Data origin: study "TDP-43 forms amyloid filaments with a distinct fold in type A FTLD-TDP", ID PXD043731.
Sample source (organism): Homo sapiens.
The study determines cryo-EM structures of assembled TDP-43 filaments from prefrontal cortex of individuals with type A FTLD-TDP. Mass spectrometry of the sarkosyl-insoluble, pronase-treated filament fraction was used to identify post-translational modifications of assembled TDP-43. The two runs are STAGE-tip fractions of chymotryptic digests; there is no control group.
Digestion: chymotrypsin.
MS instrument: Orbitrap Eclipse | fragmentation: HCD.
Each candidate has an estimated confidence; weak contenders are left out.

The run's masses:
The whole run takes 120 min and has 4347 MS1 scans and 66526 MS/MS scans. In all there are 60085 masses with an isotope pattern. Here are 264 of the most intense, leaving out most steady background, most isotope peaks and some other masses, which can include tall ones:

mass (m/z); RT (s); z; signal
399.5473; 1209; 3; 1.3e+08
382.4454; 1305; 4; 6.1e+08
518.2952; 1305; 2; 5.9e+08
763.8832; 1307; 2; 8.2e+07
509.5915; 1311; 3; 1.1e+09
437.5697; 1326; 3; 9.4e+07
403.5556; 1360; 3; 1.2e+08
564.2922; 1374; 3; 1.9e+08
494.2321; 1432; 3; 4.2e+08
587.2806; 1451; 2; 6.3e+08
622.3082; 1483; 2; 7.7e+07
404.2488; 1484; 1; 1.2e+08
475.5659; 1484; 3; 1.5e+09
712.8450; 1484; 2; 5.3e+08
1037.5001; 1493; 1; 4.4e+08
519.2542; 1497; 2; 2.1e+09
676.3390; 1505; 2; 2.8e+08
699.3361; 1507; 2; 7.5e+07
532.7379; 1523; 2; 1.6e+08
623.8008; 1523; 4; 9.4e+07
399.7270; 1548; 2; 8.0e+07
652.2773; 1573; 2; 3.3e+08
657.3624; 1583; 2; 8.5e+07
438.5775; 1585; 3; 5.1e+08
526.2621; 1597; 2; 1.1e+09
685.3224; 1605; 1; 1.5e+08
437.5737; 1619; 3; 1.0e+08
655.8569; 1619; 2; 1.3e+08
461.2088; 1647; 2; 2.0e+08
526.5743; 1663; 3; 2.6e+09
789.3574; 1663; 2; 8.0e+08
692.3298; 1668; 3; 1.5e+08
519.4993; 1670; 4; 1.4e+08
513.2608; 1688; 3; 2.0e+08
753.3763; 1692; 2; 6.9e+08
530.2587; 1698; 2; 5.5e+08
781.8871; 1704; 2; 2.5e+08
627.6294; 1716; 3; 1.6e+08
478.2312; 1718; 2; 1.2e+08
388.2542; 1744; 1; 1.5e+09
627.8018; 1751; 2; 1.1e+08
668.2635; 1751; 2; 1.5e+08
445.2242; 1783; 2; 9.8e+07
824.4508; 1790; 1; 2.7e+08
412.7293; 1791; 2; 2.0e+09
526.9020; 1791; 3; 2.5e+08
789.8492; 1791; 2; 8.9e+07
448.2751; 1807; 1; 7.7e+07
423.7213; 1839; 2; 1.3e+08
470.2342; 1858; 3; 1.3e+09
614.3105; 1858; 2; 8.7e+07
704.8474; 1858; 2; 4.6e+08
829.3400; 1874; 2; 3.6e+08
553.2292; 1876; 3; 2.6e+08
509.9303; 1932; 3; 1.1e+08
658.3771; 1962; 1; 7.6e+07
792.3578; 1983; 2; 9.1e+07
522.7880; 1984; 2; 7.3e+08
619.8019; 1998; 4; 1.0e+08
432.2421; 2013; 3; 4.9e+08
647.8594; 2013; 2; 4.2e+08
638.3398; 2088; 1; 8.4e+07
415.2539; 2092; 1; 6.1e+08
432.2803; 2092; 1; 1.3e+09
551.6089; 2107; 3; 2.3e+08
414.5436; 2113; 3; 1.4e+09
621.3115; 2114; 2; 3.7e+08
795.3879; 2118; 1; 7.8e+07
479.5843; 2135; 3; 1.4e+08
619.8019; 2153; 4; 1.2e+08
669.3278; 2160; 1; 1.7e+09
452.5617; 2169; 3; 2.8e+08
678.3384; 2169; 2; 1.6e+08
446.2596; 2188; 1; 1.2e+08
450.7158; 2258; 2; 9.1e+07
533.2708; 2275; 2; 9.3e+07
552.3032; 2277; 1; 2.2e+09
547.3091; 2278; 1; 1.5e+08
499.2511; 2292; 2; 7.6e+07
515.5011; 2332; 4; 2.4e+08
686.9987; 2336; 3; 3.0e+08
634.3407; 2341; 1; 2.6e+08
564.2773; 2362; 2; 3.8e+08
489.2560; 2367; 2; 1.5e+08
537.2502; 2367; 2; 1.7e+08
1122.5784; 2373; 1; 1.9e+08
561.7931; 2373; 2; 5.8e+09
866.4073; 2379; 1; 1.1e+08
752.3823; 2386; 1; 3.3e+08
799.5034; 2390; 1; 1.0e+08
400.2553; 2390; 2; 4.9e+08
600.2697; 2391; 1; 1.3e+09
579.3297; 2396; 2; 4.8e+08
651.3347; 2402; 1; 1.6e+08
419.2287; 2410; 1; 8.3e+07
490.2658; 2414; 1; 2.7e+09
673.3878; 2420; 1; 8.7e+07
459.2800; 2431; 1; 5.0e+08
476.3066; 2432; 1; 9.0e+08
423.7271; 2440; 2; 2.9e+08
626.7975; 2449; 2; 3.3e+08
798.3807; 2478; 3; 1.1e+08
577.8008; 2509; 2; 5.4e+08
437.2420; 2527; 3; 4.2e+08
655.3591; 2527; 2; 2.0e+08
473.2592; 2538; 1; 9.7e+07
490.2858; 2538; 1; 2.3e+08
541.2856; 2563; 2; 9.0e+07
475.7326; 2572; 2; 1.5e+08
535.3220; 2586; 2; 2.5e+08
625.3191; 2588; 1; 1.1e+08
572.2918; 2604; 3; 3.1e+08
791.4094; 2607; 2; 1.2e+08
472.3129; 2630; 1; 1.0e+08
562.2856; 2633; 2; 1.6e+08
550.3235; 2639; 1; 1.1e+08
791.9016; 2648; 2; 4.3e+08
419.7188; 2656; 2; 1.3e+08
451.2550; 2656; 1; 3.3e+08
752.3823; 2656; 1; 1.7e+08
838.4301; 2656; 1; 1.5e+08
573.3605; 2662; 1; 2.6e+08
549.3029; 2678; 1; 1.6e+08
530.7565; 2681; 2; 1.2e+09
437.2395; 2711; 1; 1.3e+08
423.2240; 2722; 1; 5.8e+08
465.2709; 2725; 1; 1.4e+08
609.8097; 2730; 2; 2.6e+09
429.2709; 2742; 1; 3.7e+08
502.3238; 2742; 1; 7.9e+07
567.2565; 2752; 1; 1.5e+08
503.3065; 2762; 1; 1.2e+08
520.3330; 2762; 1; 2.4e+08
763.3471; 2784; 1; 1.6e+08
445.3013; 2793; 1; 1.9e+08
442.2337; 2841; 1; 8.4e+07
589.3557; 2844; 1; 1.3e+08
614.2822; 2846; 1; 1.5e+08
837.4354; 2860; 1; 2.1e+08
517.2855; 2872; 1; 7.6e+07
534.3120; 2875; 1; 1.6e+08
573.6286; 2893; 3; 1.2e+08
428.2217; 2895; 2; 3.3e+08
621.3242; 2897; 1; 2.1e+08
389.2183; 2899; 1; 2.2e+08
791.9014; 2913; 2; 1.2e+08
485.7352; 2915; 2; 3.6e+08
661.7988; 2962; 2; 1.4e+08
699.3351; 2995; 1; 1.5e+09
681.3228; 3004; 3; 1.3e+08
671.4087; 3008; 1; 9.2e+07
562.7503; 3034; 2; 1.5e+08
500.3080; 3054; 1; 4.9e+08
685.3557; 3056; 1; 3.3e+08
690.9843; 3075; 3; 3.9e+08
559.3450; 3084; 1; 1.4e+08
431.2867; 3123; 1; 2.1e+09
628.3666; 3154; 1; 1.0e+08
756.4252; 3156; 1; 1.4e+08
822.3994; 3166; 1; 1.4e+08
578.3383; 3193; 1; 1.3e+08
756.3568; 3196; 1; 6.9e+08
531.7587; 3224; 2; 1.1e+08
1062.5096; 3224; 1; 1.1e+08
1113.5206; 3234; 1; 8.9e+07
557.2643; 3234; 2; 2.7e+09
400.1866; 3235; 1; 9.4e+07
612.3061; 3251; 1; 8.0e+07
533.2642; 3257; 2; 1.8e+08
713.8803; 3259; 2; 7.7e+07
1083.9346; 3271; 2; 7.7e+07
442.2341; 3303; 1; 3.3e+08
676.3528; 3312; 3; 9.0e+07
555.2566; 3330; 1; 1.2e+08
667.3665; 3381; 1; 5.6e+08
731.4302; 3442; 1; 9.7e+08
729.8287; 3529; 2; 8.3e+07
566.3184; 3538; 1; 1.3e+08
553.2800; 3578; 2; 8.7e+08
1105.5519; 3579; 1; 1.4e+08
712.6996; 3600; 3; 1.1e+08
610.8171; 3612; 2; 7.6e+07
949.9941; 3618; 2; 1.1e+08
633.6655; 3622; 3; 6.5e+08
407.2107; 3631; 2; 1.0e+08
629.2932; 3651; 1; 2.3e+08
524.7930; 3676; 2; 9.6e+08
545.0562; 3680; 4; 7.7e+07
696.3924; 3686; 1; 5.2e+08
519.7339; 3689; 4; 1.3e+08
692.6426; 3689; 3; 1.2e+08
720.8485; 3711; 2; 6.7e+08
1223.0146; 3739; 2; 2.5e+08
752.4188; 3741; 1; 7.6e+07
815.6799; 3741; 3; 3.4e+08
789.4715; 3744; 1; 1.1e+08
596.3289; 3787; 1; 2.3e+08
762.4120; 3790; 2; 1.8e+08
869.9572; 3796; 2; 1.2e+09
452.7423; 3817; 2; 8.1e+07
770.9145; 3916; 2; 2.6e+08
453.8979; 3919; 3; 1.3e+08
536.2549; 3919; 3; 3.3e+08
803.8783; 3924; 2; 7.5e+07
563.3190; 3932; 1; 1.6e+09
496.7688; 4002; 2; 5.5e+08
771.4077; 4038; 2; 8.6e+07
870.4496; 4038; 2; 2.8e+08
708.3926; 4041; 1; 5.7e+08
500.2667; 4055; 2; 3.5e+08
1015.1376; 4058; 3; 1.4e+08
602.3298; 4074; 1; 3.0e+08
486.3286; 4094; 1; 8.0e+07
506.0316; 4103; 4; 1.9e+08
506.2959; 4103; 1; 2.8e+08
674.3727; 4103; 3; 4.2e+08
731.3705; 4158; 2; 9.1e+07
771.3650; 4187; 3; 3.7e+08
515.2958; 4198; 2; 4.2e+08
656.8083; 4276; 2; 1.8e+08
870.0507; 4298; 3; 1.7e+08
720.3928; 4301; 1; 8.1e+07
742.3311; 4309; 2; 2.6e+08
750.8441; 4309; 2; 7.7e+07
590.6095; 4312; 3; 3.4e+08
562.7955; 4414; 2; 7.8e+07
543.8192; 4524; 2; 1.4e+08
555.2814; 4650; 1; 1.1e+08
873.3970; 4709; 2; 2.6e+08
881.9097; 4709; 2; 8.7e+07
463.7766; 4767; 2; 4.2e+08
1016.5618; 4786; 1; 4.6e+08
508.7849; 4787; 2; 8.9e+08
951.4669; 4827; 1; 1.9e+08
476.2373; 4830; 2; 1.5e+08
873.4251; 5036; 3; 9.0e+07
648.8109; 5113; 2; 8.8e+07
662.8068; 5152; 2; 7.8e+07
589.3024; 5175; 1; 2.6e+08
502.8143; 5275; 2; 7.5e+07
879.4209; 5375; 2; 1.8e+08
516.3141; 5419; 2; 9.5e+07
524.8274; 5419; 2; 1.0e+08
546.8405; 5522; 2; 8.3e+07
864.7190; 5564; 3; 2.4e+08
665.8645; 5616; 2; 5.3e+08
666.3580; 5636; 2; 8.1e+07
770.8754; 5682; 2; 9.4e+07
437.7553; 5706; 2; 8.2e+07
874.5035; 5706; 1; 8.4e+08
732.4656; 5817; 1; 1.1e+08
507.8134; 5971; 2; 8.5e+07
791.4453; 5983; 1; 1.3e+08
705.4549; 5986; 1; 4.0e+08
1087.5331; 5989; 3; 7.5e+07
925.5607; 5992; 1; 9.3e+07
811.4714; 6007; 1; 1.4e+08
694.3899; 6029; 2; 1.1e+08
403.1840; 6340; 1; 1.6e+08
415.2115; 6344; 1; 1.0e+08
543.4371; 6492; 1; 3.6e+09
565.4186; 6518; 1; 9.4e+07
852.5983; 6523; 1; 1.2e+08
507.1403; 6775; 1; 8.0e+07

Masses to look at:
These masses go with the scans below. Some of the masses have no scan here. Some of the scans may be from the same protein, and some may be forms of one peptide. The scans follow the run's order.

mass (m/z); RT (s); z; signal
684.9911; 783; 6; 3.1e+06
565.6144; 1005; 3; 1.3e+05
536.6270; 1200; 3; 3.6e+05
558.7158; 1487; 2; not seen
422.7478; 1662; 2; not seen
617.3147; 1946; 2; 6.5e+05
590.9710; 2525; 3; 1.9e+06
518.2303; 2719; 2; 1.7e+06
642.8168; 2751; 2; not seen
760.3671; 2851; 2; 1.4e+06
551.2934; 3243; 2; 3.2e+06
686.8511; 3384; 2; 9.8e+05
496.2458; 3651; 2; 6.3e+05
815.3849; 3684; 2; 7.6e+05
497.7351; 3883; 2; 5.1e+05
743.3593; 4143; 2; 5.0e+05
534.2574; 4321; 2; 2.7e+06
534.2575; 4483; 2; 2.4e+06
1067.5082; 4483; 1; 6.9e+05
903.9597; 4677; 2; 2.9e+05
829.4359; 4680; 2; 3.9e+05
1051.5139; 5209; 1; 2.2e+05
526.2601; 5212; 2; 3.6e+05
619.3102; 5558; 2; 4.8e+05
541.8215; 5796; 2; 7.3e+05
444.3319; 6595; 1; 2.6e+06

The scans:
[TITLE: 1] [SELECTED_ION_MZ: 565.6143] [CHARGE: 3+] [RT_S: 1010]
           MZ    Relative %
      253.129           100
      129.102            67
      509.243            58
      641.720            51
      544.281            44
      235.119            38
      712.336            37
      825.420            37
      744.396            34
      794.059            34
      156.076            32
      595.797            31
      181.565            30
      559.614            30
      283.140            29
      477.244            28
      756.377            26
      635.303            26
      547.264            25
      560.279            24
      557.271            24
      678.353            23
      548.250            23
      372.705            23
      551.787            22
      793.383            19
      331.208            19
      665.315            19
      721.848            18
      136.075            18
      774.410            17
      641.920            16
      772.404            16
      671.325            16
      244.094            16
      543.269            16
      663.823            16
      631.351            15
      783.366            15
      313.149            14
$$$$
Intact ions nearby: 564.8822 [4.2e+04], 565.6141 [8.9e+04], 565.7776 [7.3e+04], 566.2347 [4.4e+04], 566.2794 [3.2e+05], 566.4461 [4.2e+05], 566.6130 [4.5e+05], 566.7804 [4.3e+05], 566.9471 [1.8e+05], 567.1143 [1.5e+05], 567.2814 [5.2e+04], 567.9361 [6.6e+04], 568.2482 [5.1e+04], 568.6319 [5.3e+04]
Call: RM(+15.99)KVQDQDLPNTPH
Conf.: 0.90
Source protein: Desmocollin-1 (DSC1, Q08554)
Ion assignments:
ion	m/z
y1	156.076
y2-H2O	235.119
y2	253.129
y5^2+	283.140
internal-PNT	313.149
b8^2+	509.243
prec-CH4SO^3+	544.281
y5-H2O	547.264
y5-NH3	548.250
b9-NH3^2+	557.271
prec-H2O^3+	559.614
b11^2+	671.325
y6	678.353
b12^2+	721.848
b6-H2O	756.377
y7	793.383

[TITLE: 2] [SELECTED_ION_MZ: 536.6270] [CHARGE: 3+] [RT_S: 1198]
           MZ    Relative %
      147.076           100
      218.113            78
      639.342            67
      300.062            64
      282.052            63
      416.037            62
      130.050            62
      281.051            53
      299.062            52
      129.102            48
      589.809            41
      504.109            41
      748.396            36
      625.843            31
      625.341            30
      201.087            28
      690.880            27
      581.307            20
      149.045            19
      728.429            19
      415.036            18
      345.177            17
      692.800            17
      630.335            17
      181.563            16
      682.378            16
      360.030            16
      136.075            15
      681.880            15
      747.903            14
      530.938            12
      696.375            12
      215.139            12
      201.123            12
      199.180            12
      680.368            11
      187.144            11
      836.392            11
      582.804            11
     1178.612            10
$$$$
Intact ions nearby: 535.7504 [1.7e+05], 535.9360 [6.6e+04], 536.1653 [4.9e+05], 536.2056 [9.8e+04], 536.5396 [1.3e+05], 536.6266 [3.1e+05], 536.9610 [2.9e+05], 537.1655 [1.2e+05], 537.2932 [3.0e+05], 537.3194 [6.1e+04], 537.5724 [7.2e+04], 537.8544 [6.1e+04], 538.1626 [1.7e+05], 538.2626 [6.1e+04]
Call: ITKVM(+15.99)SKSSAEVIAQ
Conf.: 0.99
Source protein: Dihydropyrimidinase-related protein 2 (DPYSL2, Q16555)
Ion assignments:
ion	m/z
y1-NH3	130.050
y1	147.076
a2	187.144
y2-NH3	201.087
b2	215.139
y2	218.113
b11^2+	589.809
b12^2+	639.342
y14^2+	747.903
b11	1178.612

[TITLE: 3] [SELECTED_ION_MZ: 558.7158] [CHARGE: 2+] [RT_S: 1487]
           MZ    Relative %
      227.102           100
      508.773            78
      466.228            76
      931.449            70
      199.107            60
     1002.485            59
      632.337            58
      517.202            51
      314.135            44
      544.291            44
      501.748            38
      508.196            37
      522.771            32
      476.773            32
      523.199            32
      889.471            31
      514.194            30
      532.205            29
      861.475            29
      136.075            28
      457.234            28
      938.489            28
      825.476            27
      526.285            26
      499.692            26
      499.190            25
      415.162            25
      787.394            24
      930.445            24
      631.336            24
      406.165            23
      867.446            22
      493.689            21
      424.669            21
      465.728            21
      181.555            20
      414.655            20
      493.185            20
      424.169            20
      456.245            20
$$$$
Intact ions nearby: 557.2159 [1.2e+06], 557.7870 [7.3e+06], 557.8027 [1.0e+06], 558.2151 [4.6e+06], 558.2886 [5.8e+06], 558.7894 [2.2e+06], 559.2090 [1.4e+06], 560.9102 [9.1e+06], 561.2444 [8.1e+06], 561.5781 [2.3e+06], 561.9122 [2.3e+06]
Call: not identified

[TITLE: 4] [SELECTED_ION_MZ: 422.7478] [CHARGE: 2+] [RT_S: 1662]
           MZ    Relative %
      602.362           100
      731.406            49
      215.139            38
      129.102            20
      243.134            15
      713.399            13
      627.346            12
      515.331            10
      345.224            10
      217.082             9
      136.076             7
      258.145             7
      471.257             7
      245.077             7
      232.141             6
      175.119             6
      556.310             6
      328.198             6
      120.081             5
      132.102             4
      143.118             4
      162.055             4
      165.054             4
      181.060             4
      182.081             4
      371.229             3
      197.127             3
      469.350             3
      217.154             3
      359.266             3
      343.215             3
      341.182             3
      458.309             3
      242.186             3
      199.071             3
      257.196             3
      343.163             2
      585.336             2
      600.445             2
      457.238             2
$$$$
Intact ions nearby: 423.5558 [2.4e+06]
Call: IESGIIGR
Conf.: 0.99
Source protein: ATP-binding cassette sub-family D member 3 (ABCD3, P28288)
Ion assignments:
ion	m/z
y1	175.119
internal-ES-H2O	199.071
a2	215.139
internal-ES	217.082
y2	232.141
b2	243.134
internal-SGI	258.145
y3-NH3	328.198
y3	345.224
internal-SGII	371.229
y4	458.309
y5	515.331
y6-NH3	585.336
y6	602.362
y7-H2O	713.399
y7	731.406

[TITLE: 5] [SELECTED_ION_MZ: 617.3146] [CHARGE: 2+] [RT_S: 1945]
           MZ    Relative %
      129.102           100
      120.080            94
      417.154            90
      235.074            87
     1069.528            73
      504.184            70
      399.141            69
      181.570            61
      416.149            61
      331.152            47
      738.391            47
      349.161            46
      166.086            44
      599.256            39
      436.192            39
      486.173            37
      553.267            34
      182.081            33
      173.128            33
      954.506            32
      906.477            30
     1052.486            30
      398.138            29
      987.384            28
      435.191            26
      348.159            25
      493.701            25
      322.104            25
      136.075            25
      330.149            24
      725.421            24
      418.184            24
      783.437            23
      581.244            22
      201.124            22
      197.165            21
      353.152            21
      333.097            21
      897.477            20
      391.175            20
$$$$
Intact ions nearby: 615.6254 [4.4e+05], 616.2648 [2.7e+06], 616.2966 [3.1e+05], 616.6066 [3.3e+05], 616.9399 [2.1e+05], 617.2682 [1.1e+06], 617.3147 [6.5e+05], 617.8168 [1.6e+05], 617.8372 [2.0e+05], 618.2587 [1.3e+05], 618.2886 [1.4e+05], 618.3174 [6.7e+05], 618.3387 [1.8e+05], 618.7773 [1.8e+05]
Call: KILQGNENGNF
Conf.: 0.90
Source protein: Desmocollin-1 (DSC1, Q08554)
Ion assignments:
ion	m/z
Imm-F	120.080
y1	166.086
b7	783.437
b8	897.477
b9	954.506

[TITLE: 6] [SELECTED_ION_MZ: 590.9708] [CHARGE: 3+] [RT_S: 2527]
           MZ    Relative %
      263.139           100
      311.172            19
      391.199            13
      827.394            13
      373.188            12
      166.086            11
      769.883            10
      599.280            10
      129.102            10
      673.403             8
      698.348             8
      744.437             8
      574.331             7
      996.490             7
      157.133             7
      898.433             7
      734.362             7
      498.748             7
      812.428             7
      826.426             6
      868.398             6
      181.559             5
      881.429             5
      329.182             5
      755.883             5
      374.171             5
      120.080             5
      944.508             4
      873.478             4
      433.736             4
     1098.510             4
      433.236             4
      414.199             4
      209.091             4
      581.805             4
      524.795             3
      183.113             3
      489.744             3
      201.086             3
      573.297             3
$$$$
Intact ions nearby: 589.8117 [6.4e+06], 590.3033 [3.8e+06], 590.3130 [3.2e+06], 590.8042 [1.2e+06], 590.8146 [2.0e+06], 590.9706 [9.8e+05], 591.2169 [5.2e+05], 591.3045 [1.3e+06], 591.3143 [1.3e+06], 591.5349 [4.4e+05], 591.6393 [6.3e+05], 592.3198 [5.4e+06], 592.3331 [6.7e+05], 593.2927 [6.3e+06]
Call: SRPEEVEAEAVNRAIT
Conf.: 0.99
Source protein: Dihydropyrimidinase-related protein 2 (DPYSL2, Q16555)
Ion assignments:
ion	m/z
b7^2+	414.199
y5	574.331
b5	599.280
y6	673.403
b6	698.348
b13^2+	734.362
y7	744.437
b14^2+	769.883
b15^2+	826.426
b7	827.394
y8	873.478
b8	898.433
y9	944.508
b10	1098.510

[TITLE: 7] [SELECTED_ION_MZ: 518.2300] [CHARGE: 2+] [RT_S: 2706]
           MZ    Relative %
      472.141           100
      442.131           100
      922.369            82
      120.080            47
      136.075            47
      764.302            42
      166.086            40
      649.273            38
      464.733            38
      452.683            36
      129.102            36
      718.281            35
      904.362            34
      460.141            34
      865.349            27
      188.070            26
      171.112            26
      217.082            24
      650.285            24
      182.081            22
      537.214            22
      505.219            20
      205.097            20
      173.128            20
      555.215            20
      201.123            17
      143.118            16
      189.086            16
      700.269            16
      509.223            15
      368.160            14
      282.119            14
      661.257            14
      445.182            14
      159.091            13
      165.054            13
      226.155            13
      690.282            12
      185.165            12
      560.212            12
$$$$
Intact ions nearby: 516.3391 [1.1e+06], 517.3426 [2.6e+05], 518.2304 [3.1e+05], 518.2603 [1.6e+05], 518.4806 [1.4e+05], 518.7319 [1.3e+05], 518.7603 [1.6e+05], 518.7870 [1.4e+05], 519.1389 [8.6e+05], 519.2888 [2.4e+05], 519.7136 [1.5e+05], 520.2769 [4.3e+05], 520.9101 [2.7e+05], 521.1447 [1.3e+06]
Call: LGTDGSHYW
Conf.: 0.99
Source protein: Dihydropyrimidinase-related protein 2 (DPYSL2, Q16555) (or a close relative)
Ion assignments:
ion	m/z
Imm-Y	136.075
a2	143.118
Imm-W	159.091
b2	171.112
y1	205.097
internal-GSH	282.119
y2	368.160
internal-GSHY	445.182
y8-H2O^2+	452.683
y3	505.219
prec-H2O^2+	509.223
y5	649.273
b7-H2O	650.285
y6	764.302
y7	865.349
y8-H2O	904.362
y8	922.369

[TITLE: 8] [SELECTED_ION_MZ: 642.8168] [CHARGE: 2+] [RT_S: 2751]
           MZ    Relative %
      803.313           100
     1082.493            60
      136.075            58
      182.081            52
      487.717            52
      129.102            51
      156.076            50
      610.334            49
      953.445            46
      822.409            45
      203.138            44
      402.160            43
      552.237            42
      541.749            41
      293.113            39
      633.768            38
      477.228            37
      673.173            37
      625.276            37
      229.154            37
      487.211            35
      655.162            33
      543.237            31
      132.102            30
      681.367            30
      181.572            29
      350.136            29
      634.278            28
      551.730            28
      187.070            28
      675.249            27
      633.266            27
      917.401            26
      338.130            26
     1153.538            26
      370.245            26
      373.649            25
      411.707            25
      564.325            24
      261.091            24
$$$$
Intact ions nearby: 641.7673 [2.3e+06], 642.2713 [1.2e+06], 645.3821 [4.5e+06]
Call: HKGIQEEMEAL
Conf.: 0.99
Source protein: Dihydropyrimidinase-related protein 2 (DPYSL2, Q16555)
Ion assignments:
ion	m/z
y1	132.102
y2	203.138
b7^2+	411.707
b8^2+	477.228
b9^2+	541.749
b5	564.325
b7	822.409
b8	953.445
b9	1082.493
b10	1153.538

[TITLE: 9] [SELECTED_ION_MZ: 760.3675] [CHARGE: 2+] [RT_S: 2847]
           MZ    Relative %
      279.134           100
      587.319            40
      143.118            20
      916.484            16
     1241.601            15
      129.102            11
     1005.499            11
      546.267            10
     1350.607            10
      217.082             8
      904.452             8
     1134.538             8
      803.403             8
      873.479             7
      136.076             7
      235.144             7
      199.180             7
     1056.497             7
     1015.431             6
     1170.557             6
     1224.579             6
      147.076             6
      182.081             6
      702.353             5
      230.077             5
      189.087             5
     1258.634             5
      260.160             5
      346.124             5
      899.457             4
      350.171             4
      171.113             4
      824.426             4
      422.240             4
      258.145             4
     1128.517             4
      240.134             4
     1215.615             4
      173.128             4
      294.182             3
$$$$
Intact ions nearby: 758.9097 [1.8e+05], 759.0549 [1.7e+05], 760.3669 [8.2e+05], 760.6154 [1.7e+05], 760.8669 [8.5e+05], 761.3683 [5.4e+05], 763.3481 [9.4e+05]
Call: IIKIEDDNDNAPY
Conf.: 0.90
Source protein: Desmocollin-1 (DSC1, Q08554)
Ion assignments:
ion	m/z
Imm-Y	136.076
y1	182.081
a2	199.180
y2	279.134
y3	350.171
b10	1170.557
b11-NH3	1224.579
b11	1241.601

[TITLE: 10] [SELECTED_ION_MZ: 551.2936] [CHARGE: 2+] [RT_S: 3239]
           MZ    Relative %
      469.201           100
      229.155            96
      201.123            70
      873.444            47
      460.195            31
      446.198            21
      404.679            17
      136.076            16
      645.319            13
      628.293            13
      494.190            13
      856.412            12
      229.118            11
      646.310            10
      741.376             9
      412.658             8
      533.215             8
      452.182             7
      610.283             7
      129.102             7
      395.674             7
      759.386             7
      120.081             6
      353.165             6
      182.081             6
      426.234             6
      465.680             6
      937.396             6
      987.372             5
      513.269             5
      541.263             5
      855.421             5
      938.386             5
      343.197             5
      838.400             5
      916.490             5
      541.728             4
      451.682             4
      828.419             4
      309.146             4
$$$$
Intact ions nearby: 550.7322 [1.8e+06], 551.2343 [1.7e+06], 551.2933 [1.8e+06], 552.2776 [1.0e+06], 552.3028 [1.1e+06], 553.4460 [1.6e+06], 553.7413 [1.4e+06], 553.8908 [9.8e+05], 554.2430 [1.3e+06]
Call: DLSDKSINPL
Conf.: 0.90
Source protein: Large ribosomal subunit protein uL3 (RPL3, P39023)
Ion assignments:
ion	m/z
a2	201.123
b2	229.118
y2	229.155
y3	343.197
b5-H2O	541.263
b6-H2O	628.293
b6	646.310
b7-H2O	741.376
b7	759.386
b8-H2O	855.421
b8-NH3	856.412

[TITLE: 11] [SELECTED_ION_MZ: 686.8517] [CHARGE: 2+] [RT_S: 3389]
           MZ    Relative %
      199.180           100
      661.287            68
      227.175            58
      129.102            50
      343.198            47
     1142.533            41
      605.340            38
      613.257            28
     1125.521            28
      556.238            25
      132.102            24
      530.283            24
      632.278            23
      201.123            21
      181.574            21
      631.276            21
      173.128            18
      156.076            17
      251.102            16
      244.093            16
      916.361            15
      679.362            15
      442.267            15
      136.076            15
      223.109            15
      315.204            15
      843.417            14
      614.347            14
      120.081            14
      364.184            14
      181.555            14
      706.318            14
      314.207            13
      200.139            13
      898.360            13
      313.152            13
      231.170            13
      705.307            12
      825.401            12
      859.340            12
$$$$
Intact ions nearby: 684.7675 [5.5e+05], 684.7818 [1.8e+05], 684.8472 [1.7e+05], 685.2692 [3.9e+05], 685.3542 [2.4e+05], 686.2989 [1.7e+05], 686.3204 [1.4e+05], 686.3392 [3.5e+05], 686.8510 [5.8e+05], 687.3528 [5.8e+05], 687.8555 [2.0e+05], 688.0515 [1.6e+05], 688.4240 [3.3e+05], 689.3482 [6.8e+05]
Call: IISTDPNTNEGVL
Conf.: 0.90
Source protein: Desmocollin-1 (DSC1, Q08554)
Ion assignments:
ion	m/z
y1	132.102
a2	199.180
b2	227.175
y2	231.170
internal-PNT	313.152
b3	314.207
b5	530.283
internal-PNTNE	556.238
internal-PNTNEG	613.257
b8-NH3	825.401
y8	843.417
b11	1142.533

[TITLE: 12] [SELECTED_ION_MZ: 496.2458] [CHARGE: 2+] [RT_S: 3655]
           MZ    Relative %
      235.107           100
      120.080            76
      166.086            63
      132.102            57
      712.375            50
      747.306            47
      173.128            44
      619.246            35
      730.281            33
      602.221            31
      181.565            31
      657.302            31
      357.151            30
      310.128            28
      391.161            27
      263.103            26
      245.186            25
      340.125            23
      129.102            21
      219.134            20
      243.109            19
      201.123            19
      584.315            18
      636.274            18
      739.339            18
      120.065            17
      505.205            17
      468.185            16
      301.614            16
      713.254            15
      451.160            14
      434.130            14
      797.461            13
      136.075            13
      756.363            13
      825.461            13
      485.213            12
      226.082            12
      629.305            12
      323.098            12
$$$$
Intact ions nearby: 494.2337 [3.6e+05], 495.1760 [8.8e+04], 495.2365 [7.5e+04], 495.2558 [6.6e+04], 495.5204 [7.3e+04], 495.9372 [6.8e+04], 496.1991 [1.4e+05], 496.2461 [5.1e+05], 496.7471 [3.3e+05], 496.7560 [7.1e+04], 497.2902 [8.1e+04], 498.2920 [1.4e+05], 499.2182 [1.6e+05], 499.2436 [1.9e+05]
Call: DFQNNQLL
Conf.: 0.95
Source protein: Synaptotagmin-1 (SYT1, P21579)
Ion assignments:
ion	m/z
Imm-F	120.080
y1	132.102
a2	235.107
internal-QN	243.109
y2	245.186
b2	263.103
internal-QNN	357.151
b3	391.161
internal-QNNQ	485.213
b4	505.205
b5-NH3	602.221
b5	619.246
b6-NH3	730.281
b6	747.306

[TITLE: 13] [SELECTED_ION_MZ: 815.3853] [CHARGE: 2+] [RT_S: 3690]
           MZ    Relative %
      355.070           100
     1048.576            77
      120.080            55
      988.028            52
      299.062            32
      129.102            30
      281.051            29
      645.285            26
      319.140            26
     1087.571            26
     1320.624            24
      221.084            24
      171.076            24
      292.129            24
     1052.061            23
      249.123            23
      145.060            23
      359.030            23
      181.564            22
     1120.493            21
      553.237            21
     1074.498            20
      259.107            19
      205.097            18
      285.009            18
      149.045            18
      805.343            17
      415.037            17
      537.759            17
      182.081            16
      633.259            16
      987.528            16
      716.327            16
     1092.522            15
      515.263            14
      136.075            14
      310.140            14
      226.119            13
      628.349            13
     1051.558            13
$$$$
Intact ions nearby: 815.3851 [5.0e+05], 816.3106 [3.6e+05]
Call: EFKQITEDTVEFGS
Conf.: 0.60
Source protein: ATP-binding cassette sub-family D member 3 (ABCD3, P28288), if the peptide is right
Ion assignments:
ion	m/z
Imm-F	120.080
y2-H2O	145.060
a2	249.123
b2-H2O	259.107
y3-H2O	292.129
y3	310.140
b4-H2O	515.263
b9-H2O^2+	537.759
b5-H2O	628.349
b9-H2O	1074.498
b9	1092.522
b11	1320.624

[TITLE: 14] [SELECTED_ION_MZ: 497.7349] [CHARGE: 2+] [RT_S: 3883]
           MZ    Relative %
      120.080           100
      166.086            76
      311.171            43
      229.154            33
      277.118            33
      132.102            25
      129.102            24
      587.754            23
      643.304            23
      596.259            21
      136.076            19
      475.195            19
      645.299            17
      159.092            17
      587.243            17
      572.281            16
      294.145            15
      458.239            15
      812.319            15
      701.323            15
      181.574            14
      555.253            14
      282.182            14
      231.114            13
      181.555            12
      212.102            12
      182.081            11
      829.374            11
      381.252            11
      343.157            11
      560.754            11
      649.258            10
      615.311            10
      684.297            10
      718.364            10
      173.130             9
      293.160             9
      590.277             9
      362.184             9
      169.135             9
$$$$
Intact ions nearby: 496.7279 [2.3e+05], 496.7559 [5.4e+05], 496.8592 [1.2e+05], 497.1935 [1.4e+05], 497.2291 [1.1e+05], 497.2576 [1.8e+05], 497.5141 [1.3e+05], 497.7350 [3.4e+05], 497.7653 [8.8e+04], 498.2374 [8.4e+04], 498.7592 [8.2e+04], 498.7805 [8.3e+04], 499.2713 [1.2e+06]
Call: NPVFNEQF
Conf.: 0.98
Source protein: Synaptotagmin-1 (SYT1, P21579)
Ion assignments:
ion	m/z
Imm-F	120.080
y1	166.086
b2	212.102
y2-NH3	277.118
b3-H2O	293.160
y2	294.145
b3	311.171
b4	458.239
b5-NH3	555.253
b5	572.281
y5	684.297
b6	701.323
b7	829.374

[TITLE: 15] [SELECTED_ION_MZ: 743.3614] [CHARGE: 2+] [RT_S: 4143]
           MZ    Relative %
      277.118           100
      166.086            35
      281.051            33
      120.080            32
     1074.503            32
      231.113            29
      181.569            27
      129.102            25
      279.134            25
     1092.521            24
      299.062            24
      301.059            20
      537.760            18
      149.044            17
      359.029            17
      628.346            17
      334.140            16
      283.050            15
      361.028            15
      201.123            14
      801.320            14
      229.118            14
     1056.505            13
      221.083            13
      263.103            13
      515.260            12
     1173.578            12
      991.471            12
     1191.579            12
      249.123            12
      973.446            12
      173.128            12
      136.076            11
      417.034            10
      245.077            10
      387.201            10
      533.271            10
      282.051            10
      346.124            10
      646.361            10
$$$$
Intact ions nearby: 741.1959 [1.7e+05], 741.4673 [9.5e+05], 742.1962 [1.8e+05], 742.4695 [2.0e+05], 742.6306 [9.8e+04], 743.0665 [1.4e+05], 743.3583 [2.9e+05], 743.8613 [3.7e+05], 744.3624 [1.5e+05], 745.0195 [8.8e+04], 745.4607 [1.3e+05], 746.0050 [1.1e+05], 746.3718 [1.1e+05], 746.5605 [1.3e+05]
Call: EFKQITEDTVEF
Conf.: 0.99
Source protein: ATP-binding cassette sub-family D member 3 (ABCD3, P28288)
Ion assignments:
ion	m/z
Imm-F	120.080
y1	166.086
internal-TV-CO	173.128
internal-TV	201.123
internal-VE	229.118
internal-ED	245.077
a2	249.123
b2	277.118
internal-TED	346.124
b3-H2O	387.201
b4-H2O	515.260
b4	533.271
b9-H2O^2+	537.760
b5-H2O	628.346
b5	646.361
b8	991.471
b9-H2O	1074.503
b9	1092.521
b10-H2O	1173.578
b10	1191.579

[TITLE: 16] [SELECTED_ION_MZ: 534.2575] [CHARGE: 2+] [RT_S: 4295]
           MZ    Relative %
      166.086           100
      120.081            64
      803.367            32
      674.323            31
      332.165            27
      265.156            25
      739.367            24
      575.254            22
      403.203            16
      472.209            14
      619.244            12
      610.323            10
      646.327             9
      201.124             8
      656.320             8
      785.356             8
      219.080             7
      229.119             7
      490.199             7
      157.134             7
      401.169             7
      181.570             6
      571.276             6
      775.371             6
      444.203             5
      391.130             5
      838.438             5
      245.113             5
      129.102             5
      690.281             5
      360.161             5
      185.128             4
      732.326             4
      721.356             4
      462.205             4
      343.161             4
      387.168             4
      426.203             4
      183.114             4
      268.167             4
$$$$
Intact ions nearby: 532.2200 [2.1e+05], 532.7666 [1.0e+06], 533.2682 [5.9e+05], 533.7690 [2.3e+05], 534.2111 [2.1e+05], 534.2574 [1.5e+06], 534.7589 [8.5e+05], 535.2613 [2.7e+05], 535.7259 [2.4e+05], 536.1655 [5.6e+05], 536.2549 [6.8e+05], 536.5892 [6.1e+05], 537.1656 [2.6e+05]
Call: ALM(+15.99)ADGVEVF
Conf.: 0.99
Source protein: Synaptic vesicle glycoprotein 2A (SV2A, Q7L0J3) (or a close relative)
Ion assignments:
ion	m/z
Imm-F	120.081
a2	157.134
y1	166.086
b2	185.128
internal-VE-CO	201.124
internal-M(+15.99)A	219.080
internal-VE	229.119
y2	265.156
b3-CH4SO	268.167
b3	332.165
internal-ADGV	343.161
internal-M(+15.99)ADG	391.130
internal-DGVE	401.169
b4	403.203
b6	575.254
b7-CH4SO	610.323
a7	646.327
b7-H2O	656.320
b7	674.323
b8-CH4SO	739.367
a8	775.371
b8-H2O	785.356
b8	803.367
b9-CH4SO	838.438

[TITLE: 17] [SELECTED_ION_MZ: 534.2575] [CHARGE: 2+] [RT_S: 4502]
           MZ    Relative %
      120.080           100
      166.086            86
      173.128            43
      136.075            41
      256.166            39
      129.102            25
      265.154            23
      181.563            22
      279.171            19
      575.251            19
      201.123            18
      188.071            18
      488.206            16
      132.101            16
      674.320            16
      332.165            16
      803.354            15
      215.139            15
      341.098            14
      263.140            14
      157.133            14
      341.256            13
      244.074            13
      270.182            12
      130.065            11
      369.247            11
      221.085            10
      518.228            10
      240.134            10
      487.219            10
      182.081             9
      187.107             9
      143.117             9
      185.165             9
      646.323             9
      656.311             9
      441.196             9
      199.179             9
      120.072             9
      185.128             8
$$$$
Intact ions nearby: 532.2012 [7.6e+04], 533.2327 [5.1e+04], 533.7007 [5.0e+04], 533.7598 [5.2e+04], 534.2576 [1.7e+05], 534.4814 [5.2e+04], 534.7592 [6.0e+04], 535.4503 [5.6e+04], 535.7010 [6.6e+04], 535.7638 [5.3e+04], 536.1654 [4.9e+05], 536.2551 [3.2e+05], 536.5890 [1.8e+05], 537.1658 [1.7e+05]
The same precursor as scan 16, but 3 min later. Recurring here: scan 16's b2, b3, b6, b7, b8, y1 and y2.
Call: ALM(+15.99)ADGVEVF
Conf.: 0.99
Source protein: Synaptic vesicle glycoprotein 2A (SV2A, Q7L0J3) (or a close relative)
Ion assignments:
ion	m/z
Imm-F	120.080
a2	157.133
y1	166.086
b2	185.128
y2	265.154
b3	332.165
b5	518.228
b6	575.251
a7	646.323
b7-H2O	656.311
b7	674.320
b8	803.354

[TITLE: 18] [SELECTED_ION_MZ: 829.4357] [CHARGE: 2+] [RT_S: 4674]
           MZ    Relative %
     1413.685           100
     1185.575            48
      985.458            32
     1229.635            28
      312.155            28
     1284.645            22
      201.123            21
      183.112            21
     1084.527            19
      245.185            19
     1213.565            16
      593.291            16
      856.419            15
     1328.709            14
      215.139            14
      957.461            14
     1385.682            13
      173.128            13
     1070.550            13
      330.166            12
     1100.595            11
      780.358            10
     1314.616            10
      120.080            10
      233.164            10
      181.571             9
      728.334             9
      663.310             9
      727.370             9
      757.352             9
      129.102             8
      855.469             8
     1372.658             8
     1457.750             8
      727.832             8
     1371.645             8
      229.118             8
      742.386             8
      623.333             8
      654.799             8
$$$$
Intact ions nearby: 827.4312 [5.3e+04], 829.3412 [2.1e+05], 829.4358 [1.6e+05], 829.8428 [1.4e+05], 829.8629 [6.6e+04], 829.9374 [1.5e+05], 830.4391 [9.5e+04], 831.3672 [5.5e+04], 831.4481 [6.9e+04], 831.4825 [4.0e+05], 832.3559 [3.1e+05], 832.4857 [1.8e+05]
Call: VTEVEENRIDVEIL
Conf.: 0.99
Source protein: Desmocollin-1 (DSC1, Q08554)
Ion assignments:
ion	m/z
a2	173.128
b2-H2O	183.112
b2	201.123
internal-EV	229.118
y2	245.185
b3-H2O	312.155
b3	330.166
b10^2+	593.291
b8	957.461
b9	1070.550
y9	1100.595
b10	1185.575
y10	1229.635
b11	1284.645
y11	1328.709
b12	1413.685
y12	1457.750

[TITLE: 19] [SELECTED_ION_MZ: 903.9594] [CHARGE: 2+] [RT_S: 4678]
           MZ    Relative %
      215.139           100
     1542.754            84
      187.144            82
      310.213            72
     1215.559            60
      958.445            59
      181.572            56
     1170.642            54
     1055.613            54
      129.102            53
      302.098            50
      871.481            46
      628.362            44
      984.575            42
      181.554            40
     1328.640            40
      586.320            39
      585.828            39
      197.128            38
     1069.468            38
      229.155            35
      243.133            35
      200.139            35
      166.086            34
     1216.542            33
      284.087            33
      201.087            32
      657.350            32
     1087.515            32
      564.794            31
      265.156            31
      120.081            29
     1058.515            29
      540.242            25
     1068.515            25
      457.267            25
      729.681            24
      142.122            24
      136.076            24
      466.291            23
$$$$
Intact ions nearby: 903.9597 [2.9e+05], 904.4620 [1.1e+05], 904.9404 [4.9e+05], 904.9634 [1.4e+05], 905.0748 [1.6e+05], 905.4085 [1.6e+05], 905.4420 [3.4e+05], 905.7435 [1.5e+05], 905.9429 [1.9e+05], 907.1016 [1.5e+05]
Call: ITLEQGKTLADAEGDVF
Conf.: 0.99
Source protein: Methylmalonate-semialdehyde/malonate-semialdehyde dehydrogenase [acylating], mitochondrial (ALDH6A1, Q02252)
Ion assignments:
ion	m/z
Imm-F	120.081
y1	166.086
a2	187.144
b2-H2O	197.128
internal-AE	201.087
b2	215.139
internal-LE	243.133
y2	265.156
internal-EGD-H2O	284.087
internal-EGD	302.098
b3-H2O	310.213
b4	457.267
b11^2+	585.828
b8	871.481
b9	984.575
b10	1055.613
b11	1170.642
b15	1542.754

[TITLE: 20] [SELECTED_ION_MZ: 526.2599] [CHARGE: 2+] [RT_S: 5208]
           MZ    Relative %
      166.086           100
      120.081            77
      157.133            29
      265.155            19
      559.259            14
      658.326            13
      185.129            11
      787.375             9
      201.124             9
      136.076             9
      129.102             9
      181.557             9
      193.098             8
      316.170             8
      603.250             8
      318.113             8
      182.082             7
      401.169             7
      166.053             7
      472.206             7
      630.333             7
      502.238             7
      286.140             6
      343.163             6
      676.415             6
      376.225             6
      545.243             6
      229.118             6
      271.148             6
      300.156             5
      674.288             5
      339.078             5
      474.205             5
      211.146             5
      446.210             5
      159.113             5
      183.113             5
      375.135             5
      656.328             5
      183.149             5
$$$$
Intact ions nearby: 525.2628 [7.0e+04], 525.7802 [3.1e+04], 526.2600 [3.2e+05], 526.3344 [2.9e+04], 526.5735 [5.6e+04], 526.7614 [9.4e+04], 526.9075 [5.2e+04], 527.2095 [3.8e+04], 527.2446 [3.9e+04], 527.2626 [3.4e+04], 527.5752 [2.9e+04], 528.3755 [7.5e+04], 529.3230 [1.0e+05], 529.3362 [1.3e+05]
Relative to scan 16, the neutral mass is about 16.00 Da lighter. Recurring here: scan 16's b2, y1 and y2. Shifted by that mass: that scan's b3 to 316.170, b6 to 559.259, b7 to 658.326, b8 to 787.375.
Call: ALMADGVEVF
Conf.: 0.99
Source protein: Synaptic vesicle glycoprotein 2A (SV2A, Q7L0J3) (or a close relative)
Ion assignments:
ion	m/z
Imm-F	120.081
a2	157.133
y1	166.086
b2	185.129
internal-VE-CO	201.124
internal-VE	229.118
y2	265.155
internal-GVE	286.140
b3	316.170
internal-MAD	318.113
internal-ADGV	343.163
internal-MADG	375.135
internal-DGVE	401.169
b5	502.238
b6	559.259
a7	630.333
b7	658.326
b8	787.375

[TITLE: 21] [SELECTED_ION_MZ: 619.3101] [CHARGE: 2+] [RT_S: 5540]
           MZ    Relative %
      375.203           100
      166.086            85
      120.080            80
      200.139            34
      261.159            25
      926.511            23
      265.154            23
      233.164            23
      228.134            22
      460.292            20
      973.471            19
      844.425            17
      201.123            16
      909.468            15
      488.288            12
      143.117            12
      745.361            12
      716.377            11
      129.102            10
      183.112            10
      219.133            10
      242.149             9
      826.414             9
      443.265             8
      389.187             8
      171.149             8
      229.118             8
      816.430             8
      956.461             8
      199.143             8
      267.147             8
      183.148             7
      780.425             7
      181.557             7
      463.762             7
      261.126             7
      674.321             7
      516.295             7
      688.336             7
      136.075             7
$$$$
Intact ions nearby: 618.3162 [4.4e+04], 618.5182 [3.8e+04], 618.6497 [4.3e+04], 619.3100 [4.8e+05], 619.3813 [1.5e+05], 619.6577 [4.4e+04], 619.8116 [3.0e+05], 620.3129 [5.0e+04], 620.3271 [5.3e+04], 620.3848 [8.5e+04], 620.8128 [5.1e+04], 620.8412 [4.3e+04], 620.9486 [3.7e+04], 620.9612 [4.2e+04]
Against scan 16, the neutral mass is about 170.11 Da heavier. Recurring here: that scan's y1 and y2. Moved by the same mass: scan 16's b6 to 745.361 (b8 here), b7 to 844.425 (b9 here), b8 to 973.471 (b10 here).
Call: GLALM(+15.99)ADGVEVF
Conf.: 0.99
Source protein: Synaptic vesicle glycoprotein 2A (SV2A, Q7L0J3) (or a close relative)
Ion assignments:
ion	m/z
Imm-F	120.080
a2	143.117
y1	166.086
b3	242.149
y2	265.154
b7	688.336
b8	745.361
b9-CH4SO	780.425
a9	816.430
b9-H2O	826.414
b9	844.425
b10-CH4SO	909.468
b10	973.471

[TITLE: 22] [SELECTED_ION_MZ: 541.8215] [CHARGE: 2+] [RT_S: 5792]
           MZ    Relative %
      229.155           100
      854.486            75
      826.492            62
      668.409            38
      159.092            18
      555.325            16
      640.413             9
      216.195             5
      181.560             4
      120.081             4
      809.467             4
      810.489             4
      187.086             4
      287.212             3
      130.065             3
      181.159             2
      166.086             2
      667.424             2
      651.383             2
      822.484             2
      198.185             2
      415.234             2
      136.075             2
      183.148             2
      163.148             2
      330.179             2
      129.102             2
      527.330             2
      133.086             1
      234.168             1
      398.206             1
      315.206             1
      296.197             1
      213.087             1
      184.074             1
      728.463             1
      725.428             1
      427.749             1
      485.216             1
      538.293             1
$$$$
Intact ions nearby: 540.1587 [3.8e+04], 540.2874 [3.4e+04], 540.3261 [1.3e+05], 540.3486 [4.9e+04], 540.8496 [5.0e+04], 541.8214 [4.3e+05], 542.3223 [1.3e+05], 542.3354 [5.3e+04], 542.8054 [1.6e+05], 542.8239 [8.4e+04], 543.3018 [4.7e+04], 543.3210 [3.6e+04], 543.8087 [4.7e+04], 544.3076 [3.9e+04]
Call: RVLGELWPL
Conf.: 0.80
Source protein: ATP-binding cassette sub-family D member 3 (ABCD3, P28288), if the peptide is right
Ion assignments:
ion	m/z
Imm-W	159.092
y2	229.155
y3	415.234
b7^2+	427.749
a5	527.330
b5-NH3	538.293
b5	555.325
a6	640.413
b6-NH3	651.383
b6	668.409
a7	826.492
b7	854.486

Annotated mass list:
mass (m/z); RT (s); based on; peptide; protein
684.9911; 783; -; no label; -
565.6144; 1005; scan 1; RM(+15.99)KVQDQDLPNTPH; DSC1
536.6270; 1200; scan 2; ITKVM(+15.99)SKSSAEVIAQ; DPYSL2
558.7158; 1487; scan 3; no label; -
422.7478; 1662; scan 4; IESGIIGR; ABCD3
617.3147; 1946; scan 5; KILQGNENGNF; DSC1
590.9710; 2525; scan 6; SRPEEVEAEAVNRAIT; DPYSL2
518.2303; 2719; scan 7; LGTDGSHYW; DPYSL2 (or a close relative)
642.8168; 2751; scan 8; HKGIQEEMEAL; DPYSL2
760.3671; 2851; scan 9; IIKIEDDNDNAPY; DSC1
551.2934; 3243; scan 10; DLSDKSINPL; RPL3
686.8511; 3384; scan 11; IISTDPNTNEGVL; DSC1
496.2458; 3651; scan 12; DFQNNQLL; SYT1
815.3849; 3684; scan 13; EFKQITEDTVEFGS (uncertain); ABCD3, if the peptide is right
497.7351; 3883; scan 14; NPVFNEQF; SYT1
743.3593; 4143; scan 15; EFKQITEDTVEF; ABCD3
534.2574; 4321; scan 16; ALM(+15.99)ADGVEVF; SV2A (or a close relative)
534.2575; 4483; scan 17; ALM(+15.99)ADGVEVF; SV2A (or a close relative)
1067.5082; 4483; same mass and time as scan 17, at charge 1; ALM(+15.99)ADGVEVF; SV2A (or a close relative)
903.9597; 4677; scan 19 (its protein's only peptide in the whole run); ITLEQGKTLADAEGDVF; ALDH6A1 (rests on one peptide)
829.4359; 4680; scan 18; VTEVEENRIDVEIL; DSC1
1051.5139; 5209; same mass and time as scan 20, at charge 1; ALMADGVEVF; SV2A (or a close relative)
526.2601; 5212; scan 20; ALMADGVEVF; SV2A (or a close relative)
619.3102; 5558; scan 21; GLALM(+15.99)ADGVEVF; SV2A (or a close relative)
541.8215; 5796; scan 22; RVLGELWPL (uncertain); ABCD3, if the peptide is right
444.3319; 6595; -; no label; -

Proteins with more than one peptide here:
- Scans 1, 5, 9, 11 and 18: 5 peptides of Desmocollin-1 (DSC1, Q08554). These scans cover residues 229-241, 360-387 and 393-416 of its 894 residues.
- Scans 2, 6, 7 and 8: 4 peptides of Dihydropyrimidinase-related protein 2 (DPYSL2, Q16555). These scans cover residues 145-155, 226-241, 252-266 and 283-291 of its 572 residues. 1 of the peptides could also come from a close relative.
- Scans 4 and 15: 2 peptides of ATP-binding cassette sub-family D member 3 (ABCD3, P28288). These scans cover residues 110-117 and 646-657 of its 659 residues. Scans 13 and 22 may belong here too.
- Scans 12 and 14: 2 peptides of Synaptotagmin-1 (SYT1, P21579). These scans cover residues 153-160 and 204-211 of its 422 residues.
- Scans 16, 17, 20 and 21: 2 peptides of Synaptic vesicle glycoprotein 2A (SV2A, Q7L0J3). These scans cover residues 173-184 of its 742 residues. Each could also come from a close relative.